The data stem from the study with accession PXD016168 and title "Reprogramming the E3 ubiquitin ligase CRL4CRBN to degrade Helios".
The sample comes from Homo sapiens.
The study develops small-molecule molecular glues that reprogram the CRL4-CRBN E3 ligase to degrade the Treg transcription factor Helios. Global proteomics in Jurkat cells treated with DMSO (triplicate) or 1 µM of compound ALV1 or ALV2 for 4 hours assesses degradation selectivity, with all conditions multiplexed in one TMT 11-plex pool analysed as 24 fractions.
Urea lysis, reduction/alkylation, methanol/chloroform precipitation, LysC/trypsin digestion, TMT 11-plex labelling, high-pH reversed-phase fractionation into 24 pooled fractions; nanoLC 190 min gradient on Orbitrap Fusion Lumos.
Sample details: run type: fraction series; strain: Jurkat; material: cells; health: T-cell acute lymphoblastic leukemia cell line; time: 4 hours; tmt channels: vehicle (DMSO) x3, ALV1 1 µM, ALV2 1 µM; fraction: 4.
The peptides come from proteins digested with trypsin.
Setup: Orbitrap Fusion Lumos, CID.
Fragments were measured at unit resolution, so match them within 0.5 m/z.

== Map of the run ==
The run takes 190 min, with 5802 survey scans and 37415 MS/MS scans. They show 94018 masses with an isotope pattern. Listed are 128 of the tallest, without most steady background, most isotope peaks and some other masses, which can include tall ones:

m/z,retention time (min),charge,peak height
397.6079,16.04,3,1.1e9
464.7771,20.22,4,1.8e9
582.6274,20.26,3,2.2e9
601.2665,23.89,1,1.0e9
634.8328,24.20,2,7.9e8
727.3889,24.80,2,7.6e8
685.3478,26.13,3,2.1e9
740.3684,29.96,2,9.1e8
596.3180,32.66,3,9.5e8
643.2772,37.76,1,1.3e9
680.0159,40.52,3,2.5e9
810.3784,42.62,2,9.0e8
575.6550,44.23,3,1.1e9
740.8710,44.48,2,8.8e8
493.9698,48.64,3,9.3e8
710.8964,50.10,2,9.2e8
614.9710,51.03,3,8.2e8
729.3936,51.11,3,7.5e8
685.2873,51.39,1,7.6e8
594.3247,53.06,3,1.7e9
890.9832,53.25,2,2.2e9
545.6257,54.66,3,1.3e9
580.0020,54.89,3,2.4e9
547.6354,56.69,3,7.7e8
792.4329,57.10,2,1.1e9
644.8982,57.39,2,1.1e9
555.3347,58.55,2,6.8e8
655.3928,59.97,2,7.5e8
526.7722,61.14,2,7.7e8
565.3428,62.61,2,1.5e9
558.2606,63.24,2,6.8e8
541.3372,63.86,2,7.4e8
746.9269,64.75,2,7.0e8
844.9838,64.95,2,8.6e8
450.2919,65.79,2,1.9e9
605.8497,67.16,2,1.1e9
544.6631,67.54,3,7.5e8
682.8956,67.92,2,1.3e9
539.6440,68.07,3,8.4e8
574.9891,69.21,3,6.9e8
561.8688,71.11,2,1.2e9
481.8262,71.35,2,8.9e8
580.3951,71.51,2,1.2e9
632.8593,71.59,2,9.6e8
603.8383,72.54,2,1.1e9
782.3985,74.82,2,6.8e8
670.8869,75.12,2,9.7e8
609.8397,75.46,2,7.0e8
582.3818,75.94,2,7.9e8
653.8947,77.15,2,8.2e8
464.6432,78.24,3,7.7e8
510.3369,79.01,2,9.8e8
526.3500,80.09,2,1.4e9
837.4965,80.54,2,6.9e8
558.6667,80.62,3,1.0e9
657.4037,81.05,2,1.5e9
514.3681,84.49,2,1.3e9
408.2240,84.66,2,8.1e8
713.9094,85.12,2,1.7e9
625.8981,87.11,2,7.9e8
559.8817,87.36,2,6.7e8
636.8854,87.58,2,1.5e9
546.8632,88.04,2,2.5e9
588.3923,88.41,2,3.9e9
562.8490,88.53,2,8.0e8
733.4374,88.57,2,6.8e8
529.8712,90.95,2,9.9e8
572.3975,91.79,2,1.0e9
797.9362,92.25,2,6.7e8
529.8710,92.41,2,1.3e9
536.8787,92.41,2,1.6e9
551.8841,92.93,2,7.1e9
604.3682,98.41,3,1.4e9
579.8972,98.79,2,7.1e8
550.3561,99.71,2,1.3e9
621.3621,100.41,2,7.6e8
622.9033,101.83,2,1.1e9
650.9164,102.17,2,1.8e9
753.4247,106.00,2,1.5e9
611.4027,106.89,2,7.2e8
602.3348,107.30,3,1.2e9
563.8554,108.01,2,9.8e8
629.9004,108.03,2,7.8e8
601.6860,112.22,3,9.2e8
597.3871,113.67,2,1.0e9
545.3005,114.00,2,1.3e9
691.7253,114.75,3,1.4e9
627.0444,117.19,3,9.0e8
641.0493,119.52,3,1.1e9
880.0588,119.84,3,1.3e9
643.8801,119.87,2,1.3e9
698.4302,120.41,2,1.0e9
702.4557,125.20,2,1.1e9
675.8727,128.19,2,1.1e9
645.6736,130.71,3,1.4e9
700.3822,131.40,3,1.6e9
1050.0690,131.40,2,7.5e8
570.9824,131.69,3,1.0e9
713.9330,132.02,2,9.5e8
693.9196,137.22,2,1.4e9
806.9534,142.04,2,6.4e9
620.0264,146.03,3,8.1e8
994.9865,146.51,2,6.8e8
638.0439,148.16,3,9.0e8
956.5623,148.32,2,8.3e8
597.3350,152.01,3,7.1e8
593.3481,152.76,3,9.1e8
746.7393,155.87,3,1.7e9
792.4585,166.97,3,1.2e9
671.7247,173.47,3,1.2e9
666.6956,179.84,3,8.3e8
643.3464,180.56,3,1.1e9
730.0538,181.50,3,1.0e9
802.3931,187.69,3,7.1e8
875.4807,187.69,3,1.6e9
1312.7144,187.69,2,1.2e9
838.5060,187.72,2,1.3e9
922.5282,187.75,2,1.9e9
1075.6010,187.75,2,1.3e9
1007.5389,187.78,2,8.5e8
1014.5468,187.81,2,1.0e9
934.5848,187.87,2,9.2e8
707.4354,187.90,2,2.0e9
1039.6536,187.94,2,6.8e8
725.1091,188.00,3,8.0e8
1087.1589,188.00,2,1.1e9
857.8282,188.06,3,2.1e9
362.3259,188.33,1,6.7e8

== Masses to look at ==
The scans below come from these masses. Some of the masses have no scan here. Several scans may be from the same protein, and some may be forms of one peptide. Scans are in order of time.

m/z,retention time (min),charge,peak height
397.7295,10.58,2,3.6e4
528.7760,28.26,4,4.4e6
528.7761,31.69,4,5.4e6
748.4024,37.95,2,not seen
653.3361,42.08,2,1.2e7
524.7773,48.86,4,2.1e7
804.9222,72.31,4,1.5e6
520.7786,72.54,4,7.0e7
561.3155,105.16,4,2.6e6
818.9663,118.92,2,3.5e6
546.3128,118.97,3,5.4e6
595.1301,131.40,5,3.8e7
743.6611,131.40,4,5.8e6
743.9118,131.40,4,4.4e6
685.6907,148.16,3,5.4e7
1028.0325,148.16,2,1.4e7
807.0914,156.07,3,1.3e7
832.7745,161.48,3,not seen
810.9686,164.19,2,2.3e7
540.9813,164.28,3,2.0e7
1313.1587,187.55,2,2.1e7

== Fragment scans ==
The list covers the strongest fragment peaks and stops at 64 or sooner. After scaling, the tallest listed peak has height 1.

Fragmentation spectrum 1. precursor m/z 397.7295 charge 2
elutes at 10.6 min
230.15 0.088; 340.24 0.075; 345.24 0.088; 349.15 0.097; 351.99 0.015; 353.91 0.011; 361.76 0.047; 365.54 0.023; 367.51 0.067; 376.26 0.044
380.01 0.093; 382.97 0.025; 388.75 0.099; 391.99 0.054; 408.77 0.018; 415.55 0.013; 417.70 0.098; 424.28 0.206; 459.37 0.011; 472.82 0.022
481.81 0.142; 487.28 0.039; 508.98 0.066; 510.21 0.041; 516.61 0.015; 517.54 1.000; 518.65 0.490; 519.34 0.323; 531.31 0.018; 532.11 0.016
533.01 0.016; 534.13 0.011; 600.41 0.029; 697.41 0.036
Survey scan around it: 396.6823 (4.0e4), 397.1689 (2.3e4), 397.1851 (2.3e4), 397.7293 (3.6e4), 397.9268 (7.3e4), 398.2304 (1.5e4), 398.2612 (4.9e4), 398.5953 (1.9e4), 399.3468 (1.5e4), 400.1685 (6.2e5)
Proposed peptide: no reliable match

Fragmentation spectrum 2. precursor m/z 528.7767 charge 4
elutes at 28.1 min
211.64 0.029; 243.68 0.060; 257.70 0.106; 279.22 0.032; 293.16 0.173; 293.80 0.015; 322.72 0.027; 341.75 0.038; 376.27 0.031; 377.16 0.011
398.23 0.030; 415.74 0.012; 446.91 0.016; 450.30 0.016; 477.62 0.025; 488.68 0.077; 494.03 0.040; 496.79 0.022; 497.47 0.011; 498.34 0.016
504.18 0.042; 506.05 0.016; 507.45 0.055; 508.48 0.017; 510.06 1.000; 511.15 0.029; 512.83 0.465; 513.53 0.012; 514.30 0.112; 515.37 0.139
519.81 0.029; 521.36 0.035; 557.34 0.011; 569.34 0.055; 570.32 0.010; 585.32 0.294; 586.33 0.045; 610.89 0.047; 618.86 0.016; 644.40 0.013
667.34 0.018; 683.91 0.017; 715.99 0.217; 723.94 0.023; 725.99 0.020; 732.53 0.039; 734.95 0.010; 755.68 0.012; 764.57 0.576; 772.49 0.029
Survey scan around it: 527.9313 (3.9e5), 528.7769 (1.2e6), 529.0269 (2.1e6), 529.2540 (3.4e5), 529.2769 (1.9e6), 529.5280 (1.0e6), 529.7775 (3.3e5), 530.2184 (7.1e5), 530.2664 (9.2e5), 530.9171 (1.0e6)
Proposed peptide: [TMT6plex]-M[Oxidation]HAPPINM[Oxidation]ESVHMK[TMT6plex] (almost certain, 99%)
Assigned peaks: y11^3 = 510.06 | y11^2 = 764.57 | b3 = 585.32 | y10^2 = 715.99 | b3^2 = 293.16 | b2 = 514.30 | b2^2 = 257.70 | y2 = 507.45 | y8^2 = 610.89 | b3 isotope = 586.33 | b4^2 = 341.75 | y1 = 376.27 | y3^2 = 322.72 | y2 isotope = 508.48

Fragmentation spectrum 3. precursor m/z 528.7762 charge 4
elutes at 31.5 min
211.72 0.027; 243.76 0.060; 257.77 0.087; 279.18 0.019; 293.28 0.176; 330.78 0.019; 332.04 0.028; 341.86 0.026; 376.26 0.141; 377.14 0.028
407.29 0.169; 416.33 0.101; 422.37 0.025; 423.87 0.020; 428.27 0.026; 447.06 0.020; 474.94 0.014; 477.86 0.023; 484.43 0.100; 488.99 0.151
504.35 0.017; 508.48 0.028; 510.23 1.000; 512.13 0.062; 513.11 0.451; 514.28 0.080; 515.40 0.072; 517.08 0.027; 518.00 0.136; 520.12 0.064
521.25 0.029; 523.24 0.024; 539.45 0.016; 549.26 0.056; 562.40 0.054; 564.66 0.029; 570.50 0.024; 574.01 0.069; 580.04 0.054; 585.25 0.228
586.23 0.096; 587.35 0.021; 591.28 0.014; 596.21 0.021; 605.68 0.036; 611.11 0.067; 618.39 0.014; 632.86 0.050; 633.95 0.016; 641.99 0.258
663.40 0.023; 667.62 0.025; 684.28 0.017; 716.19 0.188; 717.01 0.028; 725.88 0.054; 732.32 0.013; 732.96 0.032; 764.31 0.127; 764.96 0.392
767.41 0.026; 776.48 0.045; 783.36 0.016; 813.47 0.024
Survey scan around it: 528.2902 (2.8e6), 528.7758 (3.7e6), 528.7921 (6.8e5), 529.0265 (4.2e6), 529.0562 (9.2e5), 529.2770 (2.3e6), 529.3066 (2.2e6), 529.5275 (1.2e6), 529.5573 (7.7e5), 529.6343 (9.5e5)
The same precursor as scan 2, but 3 min later. A modification may sit on another residue here, which would move the fragments between the two sites. The peaks in common include scan 2's b2^2, b3, b3^2, y1, y10^2, y11^2 and y11^3.
Proposed peptide: [TMT6plex]-M[Oxidation]HAPPINMESVHM[Oxidation]K[TMT6plex] (almost certain, 98%)
Assigned peaks: y11^3 = 510.23 | b3 = 585.25 | y10^2 = 716.19 | b3^2 = 293.28 | y1 = 376.26 | y11^2 = 764.31 | b3 isotope = 586.23 | b2^2 = 257.77 | y2 = 523.24

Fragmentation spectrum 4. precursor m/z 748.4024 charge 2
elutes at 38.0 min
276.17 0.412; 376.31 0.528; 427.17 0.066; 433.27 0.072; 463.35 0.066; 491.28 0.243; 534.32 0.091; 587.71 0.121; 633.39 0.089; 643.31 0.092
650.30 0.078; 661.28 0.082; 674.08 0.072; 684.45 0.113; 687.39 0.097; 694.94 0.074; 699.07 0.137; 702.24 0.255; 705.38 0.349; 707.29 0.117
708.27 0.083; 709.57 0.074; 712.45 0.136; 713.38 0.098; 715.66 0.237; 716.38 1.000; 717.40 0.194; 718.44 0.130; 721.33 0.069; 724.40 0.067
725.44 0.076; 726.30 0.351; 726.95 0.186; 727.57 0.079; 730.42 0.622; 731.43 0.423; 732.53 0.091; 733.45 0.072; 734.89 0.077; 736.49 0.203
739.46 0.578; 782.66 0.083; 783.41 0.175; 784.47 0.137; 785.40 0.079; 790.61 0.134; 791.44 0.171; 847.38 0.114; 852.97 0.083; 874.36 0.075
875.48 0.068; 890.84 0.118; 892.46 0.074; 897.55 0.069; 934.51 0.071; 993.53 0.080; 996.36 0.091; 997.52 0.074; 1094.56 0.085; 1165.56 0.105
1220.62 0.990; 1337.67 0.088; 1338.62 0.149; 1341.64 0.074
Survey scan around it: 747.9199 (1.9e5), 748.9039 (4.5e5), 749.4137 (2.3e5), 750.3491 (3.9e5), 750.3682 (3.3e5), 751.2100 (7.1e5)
Proposed peptide: [TMT6plex]-TATTTPGFVDTR (almost certain, 99%)
Assigned peaks: b10 = 1220.62 | p-18^2 = 739.46 | y2 = 276.17 | b5 = 705.38 | y7 = 791.44 | y11 = 1165.56 | b5-18 = 687.39 | y10 = 1094.56 | y9 = 993.53 | y8-18 = 874.36 | y8 = 892.46

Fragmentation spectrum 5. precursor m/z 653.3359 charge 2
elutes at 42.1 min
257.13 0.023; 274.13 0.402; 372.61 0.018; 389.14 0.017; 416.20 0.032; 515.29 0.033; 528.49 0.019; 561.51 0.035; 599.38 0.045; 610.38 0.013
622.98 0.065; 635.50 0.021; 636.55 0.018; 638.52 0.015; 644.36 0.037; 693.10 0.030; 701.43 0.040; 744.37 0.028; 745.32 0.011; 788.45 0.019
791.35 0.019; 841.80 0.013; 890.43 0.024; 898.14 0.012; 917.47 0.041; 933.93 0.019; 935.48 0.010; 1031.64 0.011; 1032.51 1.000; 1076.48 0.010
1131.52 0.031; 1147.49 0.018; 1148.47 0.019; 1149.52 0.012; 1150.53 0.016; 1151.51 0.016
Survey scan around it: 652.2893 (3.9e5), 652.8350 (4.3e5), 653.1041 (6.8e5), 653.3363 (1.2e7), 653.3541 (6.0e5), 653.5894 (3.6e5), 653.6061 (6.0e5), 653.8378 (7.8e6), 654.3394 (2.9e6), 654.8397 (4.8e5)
Proposed peptide: [TMT6plex]-GEVWSEDVR (almost certain, 99%)
Assigned peaks: b7 = 1032.51 | y2 = 274.13 | b6 = 917.47 | b4 = 701.43 | p-18^2 = 644.36 | b3 = 515.29 | b2 = 416.20 | b8 = 1131.52 | y7 = 890.43 | y2-17 = 257.13 | b5 = 788.45

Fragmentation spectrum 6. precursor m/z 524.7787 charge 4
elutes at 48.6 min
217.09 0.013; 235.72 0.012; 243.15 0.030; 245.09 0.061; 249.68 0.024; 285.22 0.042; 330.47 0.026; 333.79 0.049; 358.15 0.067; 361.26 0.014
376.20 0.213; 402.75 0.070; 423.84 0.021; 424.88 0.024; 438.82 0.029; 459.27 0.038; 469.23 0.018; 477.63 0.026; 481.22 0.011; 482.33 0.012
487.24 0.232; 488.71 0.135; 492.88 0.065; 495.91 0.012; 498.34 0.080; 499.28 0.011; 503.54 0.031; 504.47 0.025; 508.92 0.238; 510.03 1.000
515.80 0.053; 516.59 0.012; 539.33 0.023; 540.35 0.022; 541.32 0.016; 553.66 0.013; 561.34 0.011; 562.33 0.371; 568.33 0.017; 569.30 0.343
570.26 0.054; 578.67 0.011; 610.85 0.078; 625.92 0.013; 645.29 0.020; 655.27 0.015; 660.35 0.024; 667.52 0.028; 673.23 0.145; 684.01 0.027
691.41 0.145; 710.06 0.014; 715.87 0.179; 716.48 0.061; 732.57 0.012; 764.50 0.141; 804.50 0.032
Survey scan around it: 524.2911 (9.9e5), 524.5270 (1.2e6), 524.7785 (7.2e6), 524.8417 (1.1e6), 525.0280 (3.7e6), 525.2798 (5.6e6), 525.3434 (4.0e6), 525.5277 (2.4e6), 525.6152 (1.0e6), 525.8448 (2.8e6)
Relative to scan 3, the neutral mass is about 15.99 Da lighter. The peaks in common include scan 3's y1, y10^2, y11^2 and y11^3. Moved by the same mass: scan 3's b3 to 569.30.
Proposed peptide: [TMT6plex]-MHAPPINMESVHM[Oxidation]K[TMT6plex] (almost certain, 99%)
Assigned peaks: y11^3 = 510.03 | b3 = 569.30 | b7-17^2 or b7-18^2 = 487.24 | y1 = 376.20 | y10^2 = 715.87 | y11^2 = 764.50 | y6^2 = 488.71 | b2 = 498.34 | y8^2 = 610.85 | b3 isotope = 570.26 | y9^2 = 667.52 | y3 = 660.35 | b2 isotope = 499.28

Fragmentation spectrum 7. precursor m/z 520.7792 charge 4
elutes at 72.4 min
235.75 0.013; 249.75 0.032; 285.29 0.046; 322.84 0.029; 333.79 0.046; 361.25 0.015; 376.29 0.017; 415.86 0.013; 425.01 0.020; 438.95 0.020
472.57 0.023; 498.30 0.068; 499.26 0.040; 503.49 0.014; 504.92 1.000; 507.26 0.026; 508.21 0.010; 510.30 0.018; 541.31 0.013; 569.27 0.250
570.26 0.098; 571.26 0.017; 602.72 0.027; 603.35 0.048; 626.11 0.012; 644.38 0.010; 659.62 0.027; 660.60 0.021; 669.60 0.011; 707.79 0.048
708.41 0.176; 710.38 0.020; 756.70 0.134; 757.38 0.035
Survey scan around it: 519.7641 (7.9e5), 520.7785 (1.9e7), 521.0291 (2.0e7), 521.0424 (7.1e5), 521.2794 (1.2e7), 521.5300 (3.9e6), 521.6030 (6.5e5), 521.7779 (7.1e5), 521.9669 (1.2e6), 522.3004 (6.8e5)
Relative to scan 6, this peptide measures about 16.00 Da lighter. The peaks in common include scan 6's b2 and b3. Moved by the same mass, divided by the ion's charge: scan 6's y8^2 to 602.72, y9^2 to 659.62, y10^2 to 707.79, y11^2 to 756.70, y11^3 to 504.92.
Proposed peptide: [TMT6plex]-MHAPPINMESVHMK[TMT6plex] (almost certain, 99%)
Assigned peaks: y11^3 = 504.92 | b3 = 569.27 | y11^2 = 756.70 | b3 isotope = 570.26 | b2 = 498.30 | y10^2 = 707.79 | b4^2 = 333.79 | b3^2 = 285.29 | b2^2 = 249.75 | y3^2 = 322.84 | y8^2 = 602.72 | y9^2 = 659.62 | y2 = 507.26 | y2 isotope = 508.21

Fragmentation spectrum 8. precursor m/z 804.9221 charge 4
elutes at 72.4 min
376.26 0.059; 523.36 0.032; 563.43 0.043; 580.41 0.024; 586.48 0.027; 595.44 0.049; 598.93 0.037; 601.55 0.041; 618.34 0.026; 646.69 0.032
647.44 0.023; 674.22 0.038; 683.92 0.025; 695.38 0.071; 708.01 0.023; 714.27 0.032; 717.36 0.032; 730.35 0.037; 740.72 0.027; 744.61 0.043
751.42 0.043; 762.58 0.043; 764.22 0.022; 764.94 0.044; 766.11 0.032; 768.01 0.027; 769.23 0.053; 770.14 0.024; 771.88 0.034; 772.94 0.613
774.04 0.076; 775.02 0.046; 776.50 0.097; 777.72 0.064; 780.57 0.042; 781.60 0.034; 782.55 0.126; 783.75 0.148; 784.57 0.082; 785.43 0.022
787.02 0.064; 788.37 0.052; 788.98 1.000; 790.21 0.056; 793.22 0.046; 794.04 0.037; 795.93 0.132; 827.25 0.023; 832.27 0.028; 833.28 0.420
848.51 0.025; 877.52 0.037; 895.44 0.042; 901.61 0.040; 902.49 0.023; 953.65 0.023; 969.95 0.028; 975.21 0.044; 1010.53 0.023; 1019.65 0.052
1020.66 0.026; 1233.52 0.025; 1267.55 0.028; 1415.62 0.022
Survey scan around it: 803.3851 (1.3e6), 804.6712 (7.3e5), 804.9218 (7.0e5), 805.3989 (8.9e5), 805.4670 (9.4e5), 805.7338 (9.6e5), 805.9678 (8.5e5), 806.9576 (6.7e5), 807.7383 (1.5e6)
Proposed peptide: no reliable match

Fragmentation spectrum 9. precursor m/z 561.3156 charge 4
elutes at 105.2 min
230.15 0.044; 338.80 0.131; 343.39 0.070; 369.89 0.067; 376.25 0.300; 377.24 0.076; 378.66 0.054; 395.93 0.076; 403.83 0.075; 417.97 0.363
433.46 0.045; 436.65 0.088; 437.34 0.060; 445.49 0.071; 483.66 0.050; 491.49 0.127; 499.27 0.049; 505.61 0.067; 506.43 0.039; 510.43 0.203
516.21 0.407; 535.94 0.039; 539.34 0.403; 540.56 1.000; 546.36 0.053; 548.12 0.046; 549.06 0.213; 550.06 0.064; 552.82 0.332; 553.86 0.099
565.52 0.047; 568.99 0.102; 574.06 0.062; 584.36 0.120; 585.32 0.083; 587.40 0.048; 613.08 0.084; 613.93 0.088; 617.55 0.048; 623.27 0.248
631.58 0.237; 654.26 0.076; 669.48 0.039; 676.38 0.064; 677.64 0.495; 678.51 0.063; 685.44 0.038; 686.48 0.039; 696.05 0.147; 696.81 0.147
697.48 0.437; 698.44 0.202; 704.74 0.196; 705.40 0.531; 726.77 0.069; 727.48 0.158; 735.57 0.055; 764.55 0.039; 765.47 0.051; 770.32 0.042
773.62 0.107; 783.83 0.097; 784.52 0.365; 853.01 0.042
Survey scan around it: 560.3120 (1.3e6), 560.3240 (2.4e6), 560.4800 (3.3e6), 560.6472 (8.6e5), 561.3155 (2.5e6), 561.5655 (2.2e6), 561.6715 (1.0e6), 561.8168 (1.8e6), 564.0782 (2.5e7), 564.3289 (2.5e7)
Proposed peptide: [TMT6plex]-IIAGLHFDQEVNHYK[TMT6plex] (almost certain, 99%)
Assigned peaks: b10^2 = 677.64 | b5 = 697.48 | y10^3 = 516.21 | y2 = 539.34 | b6^2 = 417.97 | y1 = 376.25 | y8^2 = 631.58 | b8^2 = 549.06 | b5 isotope = 698.44 | y9^2 = 704.74 | y9-18^2 = 696.05 | y3^2 = 338.80 | b7^2 = 491.49 | b4 = 584.36 | y10^2 = 773.62 | b13^3 = 568.99 | b12^2 = 783.83 | b9^2 = 613.08 | y1 isotope = 377.24 | b1 = 343.39 | y3 = 676.38

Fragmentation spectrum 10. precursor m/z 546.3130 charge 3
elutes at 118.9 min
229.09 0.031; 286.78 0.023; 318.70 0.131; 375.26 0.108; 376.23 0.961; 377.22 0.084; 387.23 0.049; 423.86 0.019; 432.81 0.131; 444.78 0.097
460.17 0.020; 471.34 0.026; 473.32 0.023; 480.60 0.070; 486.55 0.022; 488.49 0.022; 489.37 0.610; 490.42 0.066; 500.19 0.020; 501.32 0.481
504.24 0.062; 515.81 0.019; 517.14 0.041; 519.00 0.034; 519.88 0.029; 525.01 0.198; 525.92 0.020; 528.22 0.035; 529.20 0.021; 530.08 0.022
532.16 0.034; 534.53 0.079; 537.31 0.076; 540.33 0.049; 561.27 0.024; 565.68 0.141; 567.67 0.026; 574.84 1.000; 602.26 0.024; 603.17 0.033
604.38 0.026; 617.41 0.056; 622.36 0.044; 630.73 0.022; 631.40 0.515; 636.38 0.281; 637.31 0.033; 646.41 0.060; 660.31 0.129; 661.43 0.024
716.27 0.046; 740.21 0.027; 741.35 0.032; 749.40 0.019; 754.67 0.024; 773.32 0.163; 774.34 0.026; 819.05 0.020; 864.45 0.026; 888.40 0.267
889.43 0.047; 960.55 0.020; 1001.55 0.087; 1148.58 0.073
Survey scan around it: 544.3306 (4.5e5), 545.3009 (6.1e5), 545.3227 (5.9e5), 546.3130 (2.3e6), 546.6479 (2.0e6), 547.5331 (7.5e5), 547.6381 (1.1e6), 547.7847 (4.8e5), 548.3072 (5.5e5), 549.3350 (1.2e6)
Proposed peptide: [TMT6plex]-SDEVIDLM[Oxidation]IK[TMT6plex] (almost certain, 99%)
Assigned peaks: b8^2 = 574.84 | y1 = 376.23 | y2 = 489.37 | b9^2 = 631.40 | b7^2 = 501.32 | y3 = 636.38 | b6 = 888.40 | b5 = 773.32 | b8-18^2 = 565.68 | y3^2 = 318.70 | y5^2 = 432.81 | b4 = 660.31 | y4^2 = 375.26 | b6^2 = 444.78 | b7 = 1001.55 | y1 isotope = 377.22 | b8 = 1148.58 | y2 isotope = 490.42 | b5^2 = 387.23 | b6 isotope = 889.43 | y3 isotope = 637.31 | y5 = 864.45 | y2-18 = 471.34 | b5 isotope = 774.34 | b4 isotope = 661.43 | b3 = 561.27 | y6-17 = 960.55 | y4 = 749.40

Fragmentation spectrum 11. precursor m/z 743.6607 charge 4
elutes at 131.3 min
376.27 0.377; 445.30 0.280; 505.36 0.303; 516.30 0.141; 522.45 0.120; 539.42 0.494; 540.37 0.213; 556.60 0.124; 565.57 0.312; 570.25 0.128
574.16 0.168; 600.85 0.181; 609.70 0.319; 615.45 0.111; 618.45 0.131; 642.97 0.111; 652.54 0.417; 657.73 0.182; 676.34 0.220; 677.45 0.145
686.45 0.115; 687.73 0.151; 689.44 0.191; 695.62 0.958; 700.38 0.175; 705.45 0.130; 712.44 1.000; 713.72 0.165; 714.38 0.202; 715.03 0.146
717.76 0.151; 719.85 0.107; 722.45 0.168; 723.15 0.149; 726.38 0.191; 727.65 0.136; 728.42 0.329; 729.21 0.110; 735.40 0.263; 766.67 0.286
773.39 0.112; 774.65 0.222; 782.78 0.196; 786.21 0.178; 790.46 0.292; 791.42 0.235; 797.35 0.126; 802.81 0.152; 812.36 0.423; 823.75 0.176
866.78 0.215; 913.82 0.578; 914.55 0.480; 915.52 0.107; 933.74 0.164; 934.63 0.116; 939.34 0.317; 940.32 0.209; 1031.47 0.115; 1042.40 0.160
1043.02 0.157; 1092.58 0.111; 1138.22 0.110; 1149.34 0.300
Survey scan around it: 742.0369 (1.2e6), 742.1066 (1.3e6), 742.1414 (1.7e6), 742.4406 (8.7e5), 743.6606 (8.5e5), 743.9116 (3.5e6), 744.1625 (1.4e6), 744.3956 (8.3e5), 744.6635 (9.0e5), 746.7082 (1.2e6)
Against scan 9, the neutral mass is about 729.38 Da heavier. The peaks in common include scan 9's y1, y2 and y3. Shifted by that mass, divided by the ion's charge: scan 9's b6^2 to 782.78 (b12^2 here), b8^2 to 913.82 (b14^2 here), b10^2 to 1042.40 (b16^2 here).
Proposed peptide: [TMT6plex]-LAERPYIIAGLHFDQEVNHYK[TMT6plex] (almost certain, 99%)
Assigned peaks: b14^2 = 913.82 | y2 = 539.42 | y1 = 376.27 | b17^3 = 728.42 | b14^3 = 609.70 | y4 = 790.46 | y3 = 676.34 | y2 isotope = 540.37 | b12^2 = 782.78 | b10^2 = 657.73 | b16^2 = 1042.40

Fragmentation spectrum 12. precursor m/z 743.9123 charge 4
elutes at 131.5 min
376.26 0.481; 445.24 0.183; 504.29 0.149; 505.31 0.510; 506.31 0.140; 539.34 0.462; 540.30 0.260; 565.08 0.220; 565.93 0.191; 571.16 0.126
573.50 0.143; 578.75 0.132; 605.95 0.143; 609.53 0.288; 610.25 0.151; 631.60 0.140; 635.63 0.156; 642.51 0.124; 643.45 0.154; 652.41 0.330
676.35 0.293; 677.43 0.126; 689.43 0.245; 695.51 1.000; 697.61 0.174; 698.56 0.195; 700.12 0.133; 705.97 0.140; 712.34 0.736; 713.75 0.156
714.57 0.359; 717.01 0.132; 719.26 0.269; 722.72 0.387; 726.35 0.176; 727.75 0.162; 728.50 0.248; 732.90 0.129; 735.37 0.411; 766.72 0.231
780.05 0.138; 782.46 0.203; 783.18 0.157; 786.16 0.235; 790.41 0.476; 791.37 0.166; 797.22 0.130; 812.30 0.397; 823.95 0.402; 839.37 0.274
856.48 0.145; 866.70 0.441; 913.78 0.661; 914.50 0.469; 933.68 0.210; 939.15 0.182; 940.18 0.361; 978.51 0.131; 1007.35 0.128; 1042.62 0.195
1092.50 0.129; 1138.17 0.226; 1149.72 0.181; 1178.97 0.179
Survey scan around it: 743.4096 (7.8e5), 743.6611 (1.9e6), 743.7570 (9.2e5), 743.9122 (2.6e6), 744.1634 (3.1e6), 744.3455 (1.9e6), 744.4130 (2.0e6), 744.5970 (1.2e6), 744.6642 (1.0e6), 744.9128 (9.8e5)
Proposed peptide: [TMT6plex]-LAERPYIIAGLHFDQEVNHYK[TMT6plex] isolated at M+1 (almost certain, 99%)
Assigned peaks: b14^2 = 913.78 | y1 = 376.26 | y4 = 790.41 | y2 = 539.34 | b15^3 = 652.41 | y3 = 676.35 | b12^2 = 782.46 | y4 isotope = 791.37 | y15^2 = 1007.35 | y3 isotope = 677.43

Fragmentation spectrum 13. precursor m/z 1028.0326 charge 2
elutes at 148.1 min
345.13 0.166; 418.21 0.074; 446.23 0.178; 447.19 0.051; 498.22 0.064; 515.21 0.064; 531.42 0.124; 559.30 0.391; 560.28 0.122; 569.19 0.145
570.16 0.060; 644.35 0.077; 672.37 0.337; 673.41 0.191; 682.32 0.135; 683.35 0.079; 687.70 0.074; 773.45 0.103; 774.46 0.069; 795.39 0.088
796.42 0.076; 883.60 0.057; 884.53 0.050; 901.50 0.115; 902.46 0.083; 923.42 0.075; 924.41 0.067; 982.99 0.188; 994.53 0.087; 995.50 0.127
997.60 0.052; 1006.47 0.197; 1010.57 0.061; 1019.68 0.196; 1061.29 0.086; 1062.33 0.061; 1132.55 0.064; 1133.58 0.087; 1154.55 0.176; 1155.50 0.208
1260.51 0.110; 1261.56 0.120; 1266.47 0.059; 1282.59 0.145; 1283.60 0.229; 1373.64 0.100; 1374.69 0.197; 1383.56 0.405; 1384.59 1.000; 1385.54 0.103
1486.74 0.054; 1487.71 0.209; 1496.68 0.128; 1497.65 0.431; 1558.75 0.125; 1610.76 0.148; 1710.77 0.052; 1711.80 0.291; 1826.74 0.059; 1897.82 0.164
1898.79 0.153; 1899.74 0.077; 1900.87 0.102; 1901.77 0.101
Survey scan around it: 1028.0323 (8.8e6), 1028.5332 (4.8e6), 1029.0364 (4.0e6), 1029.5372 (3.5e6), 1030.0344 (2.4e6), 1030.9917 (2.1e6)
Proposed peptide: [TMT6plex]-DTLITQC[Carbamidomethyl]AQILAC[Carbamidomethyl]YR (almost certain, 99%)
Assigned peaks: y11 = 1383.56 | b3 = 559.30 | b4 = 672.37 | b4 isotope = 673.41 | b2 = 446.23 | y9 = 1154.55 | b1 = 345.13 | y4 = 569.19 | y10 = 1282.59 | y5 = 682.32 | y12 = 1496.68 | a3 = 531.42 | b3 isotope = 560.28 | b6 = 901.50 | b9 = 1260.51 | b5 = 773.45 | b10 = 1373.64 | y6 = 795.39 | y8 = 994.53 | b6 isotope = 902.46 | y5 isotope = 683.35 | a4 = 644.35 | y7 = 923.42 | a2 = 418.21 | y3 = 498.22 | b8 = 1132.55 | y4 isotope = 570.16 | b6-18 = 883.60 | b11 = 1486.74 | y14 = 1710.77 | b2 isotope = 447.19

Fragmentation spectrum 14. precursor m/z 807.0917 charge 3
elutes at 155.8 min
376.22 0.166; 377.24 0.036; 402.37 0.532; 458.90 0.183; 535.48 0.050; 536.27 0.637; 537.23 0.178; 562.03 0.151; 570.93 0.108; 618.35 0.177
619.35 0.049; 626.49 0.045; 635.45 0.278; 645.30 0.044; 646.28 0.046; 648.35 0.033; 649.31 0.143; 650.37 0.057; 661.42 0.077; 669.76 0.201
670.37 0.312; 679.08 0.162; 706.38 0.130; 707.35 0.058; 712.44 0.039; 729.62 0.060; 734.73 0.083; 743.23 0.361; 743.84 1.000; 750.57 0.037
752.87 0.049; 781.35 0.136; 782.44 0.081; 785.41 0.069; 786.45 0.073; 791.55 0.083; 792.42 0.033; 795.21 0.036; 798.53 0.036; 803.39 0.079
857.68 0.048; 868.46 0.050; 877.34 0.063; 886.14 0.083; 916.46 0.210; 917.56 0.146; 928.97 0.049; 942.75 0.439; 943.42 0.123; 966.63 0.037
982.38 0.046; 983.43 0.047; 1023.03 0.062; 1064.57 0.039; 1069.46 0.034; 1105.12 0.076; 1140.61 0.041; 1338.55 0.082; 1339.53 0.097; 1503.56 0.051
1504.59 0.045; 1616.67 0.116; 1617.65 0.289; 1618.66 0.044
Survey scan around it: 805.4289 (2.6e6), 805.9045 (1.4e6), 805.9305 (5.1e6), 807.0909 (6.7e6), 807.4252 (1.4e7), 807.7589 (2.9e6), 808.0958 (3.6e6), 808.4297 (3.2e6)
Proposed peptide: [TMT6plex]-SSTIYSNSAESFLPGIC[Carbamidomethyl]K[TMT6plex] (almost certain, 99%)
Assigned peaks: b12-18^2 = 743.84 | y2 = 536.27 | y5^2 = 402.37 | b16^2 = 942.75 | b10^2 = 635.45 | y6 = 916.46 | b11-18^2 = 669.76 | y6^2 = 458.90 | y2 isotope = 537.23 | b4 = 618.35 | y1 = 376.22 | b11^2 = 679.08 | y6 isotope = 917.56 | y3 = 649.31 | b5 = 781.35 | y4 = 706.38 | b13 = 1616.67 | b9^2 = 570.93 | b11-17 = 1339.53 | b15^2 = 886.14 | b11-18 = 1338.55 | b5 isotope = 782.44 | y5 = 803.39 | y5-17 = 786.45 | y5-18 = 785.41 | y4 isotope = 707.35 | y3 isotope = 650.37 | b12 = 1503.56 | b6 = 868.46 | b4 isotope = 619.35 | b7 = 982.38 | b12 isotope = 1504.59 | b9 = 1140.61 | y1 isotope = 377.24 | b8 = 1069.46

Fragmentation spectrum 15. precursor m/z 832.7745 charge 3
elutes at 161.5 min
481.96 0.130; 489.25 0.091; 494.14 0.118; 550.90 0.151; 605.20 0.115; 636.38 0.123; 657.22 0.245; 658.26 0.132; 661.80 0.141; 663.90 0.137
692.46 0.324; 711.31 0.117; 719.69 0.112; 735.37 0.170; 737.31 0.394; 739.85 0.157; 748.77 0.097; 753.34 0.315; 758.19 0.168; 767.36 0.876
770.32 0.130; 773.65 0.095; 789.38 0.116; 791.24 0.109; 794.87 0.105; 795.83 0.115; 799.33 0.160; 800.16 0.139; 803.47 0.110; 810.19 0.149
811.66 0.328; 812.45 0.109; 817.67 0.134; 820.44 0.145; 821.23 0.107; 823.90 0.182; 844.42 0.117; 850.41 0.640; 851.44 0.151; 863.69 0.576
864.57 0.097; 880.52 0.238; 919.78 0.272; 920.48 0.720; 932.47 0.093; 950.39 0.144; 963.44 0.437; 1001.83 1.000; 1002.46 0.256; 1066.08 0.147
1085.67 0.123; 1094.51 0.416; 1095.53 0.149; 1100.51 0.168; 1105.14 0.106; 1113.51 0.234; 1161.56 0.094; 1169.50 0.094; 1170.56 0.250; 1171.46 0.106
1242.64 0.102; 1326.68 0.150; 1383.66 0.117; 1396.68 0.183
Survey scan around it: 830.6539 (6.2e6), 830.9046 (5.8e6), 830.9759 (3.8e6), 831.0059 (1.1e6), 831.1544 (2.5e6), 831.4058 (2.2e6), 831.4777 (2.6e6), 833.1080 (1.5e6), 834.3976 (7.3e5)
Proposed peptide: [TMT6plex]-TQYLQSYGPEHLLTFSNLR (almost certain, 99%)
Assigned peaks: b11^2 = 767.36 | y7 = 850.41 | y8 = 963.44 | y6 = 737.31 | y12^2 = 692.46 | b8 = 1170.56 | b13^2 = 880.52 | b7 = 1113.51 | b10 = 1396.68 | b12^2 = 823.90 | b4 = 735.37 | y9 = 1100.51 | y9^2 = 550.90 | y7 isotope = 851.44 | y11 = 1326.68 | b6 = 950.39 | y11^2 = 663.90 | y14^2 = 817.67 | y5 = 636.38 | y12 = 1383.66 | b17^2 = 1105.14 | b8 isotope = 1171.46 | b18^2 = 1161.56 | b6-18 = 932.47 | y4 = 489.25

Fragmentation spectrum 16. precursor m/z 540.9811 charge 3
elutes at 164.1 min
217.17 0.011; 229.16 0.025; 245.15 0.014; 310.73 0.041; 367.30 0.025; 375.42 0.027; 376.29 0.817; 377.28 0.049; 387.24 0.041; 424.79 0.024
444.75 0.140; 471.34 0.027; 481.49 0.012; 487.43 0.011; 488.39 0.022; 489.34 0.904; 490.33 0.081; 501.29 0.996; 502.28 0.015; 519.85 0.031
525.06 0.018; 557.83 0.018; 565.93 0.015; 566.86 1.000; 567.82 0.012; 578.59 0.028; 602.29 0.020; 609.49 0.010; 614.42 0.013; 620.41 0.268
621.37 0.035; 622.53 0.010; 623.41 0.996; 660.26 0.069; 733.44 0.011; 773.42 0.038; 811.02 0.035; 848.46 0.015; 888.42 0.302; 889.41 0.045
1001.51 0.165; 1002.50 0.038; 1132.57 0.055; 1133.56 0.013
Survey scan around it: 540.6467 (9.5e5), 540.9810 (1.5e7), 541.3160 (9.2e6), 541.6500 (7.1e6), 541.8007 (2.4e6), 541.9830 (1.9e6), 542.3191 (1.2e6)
Against scan 10, this peptide measures about 16.00 Da lighter. The peaks in common include scan 10's b5, b5^2, b6, b6^2, b7, b7^2, y1 and y2. Shifted by that mass, divided by the ion's charge: that scan's b8 to 1132.57, b8^2 to 566.86, b9^2 to 623.41, y3 to 620.41, y3^2 to 310.73.
Proposed peptide: [TMT6plex]-SDEVIDLMIK[TMT6plex] (almost certain, 99%)
Assigned peaks: b8^2 = 566.86 | b7^2 = 501.29 | b9^2 = 623.41 | y2 = 489.34 | y1 = 376.29 | b6 = 888.42 | y3 = 620.41 | b7 = 1001.51 | b6^2 = 444.75 | y2 isotope = 490.33 | b4 = 660.26 | b8 = 1132.57 | y1 isotope = 377.28 | b6 isotope = 889.41 | y3^2 = 310.73 | b5^2 = 387.24 | b5 = 773.42 | b7 isotope = 1002.50 | y3 isotope = 621.37 | y2-18 = 471.34 | y4^2 = 367.30 | y5^2 = 424.79 | y5 = 848.46 | b8 isotope = 1133.56 | y4 = 733.44

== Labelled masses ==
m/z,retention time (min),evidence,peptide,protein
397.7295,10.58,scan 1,unknown,-
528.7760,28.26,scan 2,[TMT6plex]-M[Oxidation]HAPPINM[Oxidation]ESVHMK[TMT6plex],ARCN1
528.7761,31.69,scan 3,[TMT6plex]-M[Oxidation]HAPPINMESVHM[Oxidation]K[TMT6plex],ARCN1
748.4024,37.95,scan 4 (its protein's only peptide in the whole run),[TMT6plex]-TATTTPGFVDTR,FAM193A (rests on one peptide)
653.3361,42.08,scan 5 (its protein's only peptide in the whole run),[TMT6plex]-GEVWSEDVR,MIPEP (rests on one peptide)
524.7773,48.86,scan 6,[TMT6plex]-MHAPPINMESVHM[Oxidation]K[TMT6plex],ARCN1
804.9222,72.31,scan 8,unknown,-
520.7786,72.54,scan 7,[TMT6plex]-MHAPPINMESVHMK[TMT6plex],ARCN1
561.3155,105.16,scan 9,[TMT6plex]-IIAGLHFDQEVNHYK[TMT6plex],PCYT2
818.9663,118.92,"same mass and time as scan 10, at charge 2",[TMT6plex]-SDEVIDLM[Oxidation]IK[TMT6plex],PHF10
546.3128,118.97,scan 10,[TMT6plex]-SDEVIDLM[Oxidation]IK[TMT6plex],PHF10
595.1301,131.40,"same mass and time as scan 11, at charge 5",[TMT6plex]-LAERPYIIAGLHFDQEVNHYK[TMT6plex],PCYT2
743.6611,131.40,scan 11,[TMT6plex]-LAERPYIIAGLHFDQEVNHYK[TMT6plex],PCYT2
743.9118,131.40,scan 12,[TMT6plex]-LAERPYIIAGLHFDQEVNHYK[TMT6plex] isolated at M+1,PCYT2
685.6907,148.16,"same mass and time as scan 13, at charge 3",[TMT6plex]-DTLITQC[Carbamidomethyl]AQILAC[Carbamidomethyl]YR,SEC24C
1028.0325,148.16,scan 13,[TMT6plex]-DTLITQC[Carbamidomethyl]AQILAC[Carbamidomethyl]YR,SEC24C
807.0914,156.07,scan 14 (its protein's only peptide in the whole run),[TMT6plex]-SSTIYSNSAESFLPGIC[Carbamidomethyl]K[TMT6plex],KIF14 (rests on one peptide)
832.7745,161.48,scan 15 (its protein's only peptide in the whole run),[TMT6plex]-TQYLQSYGPEHLLTFSNLR,VPS33B (rests on one peptide)
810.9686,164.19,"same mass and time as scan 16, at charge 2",[TMT6plex]-SDEVIDLMIK[TMT6plex],PHF10
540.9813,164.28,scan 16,[TMT6plex]-SDEVIDLMIK[TMT6plex],PHF10
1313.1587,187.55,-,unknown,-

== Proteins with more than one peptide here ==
- Scans 9, 11 and 12: 2 peptides of Ethanolamine-phosphate cytidylyltransferase (PCYT2, Q99447). These scans cover residues 239-259 of its 389 residues.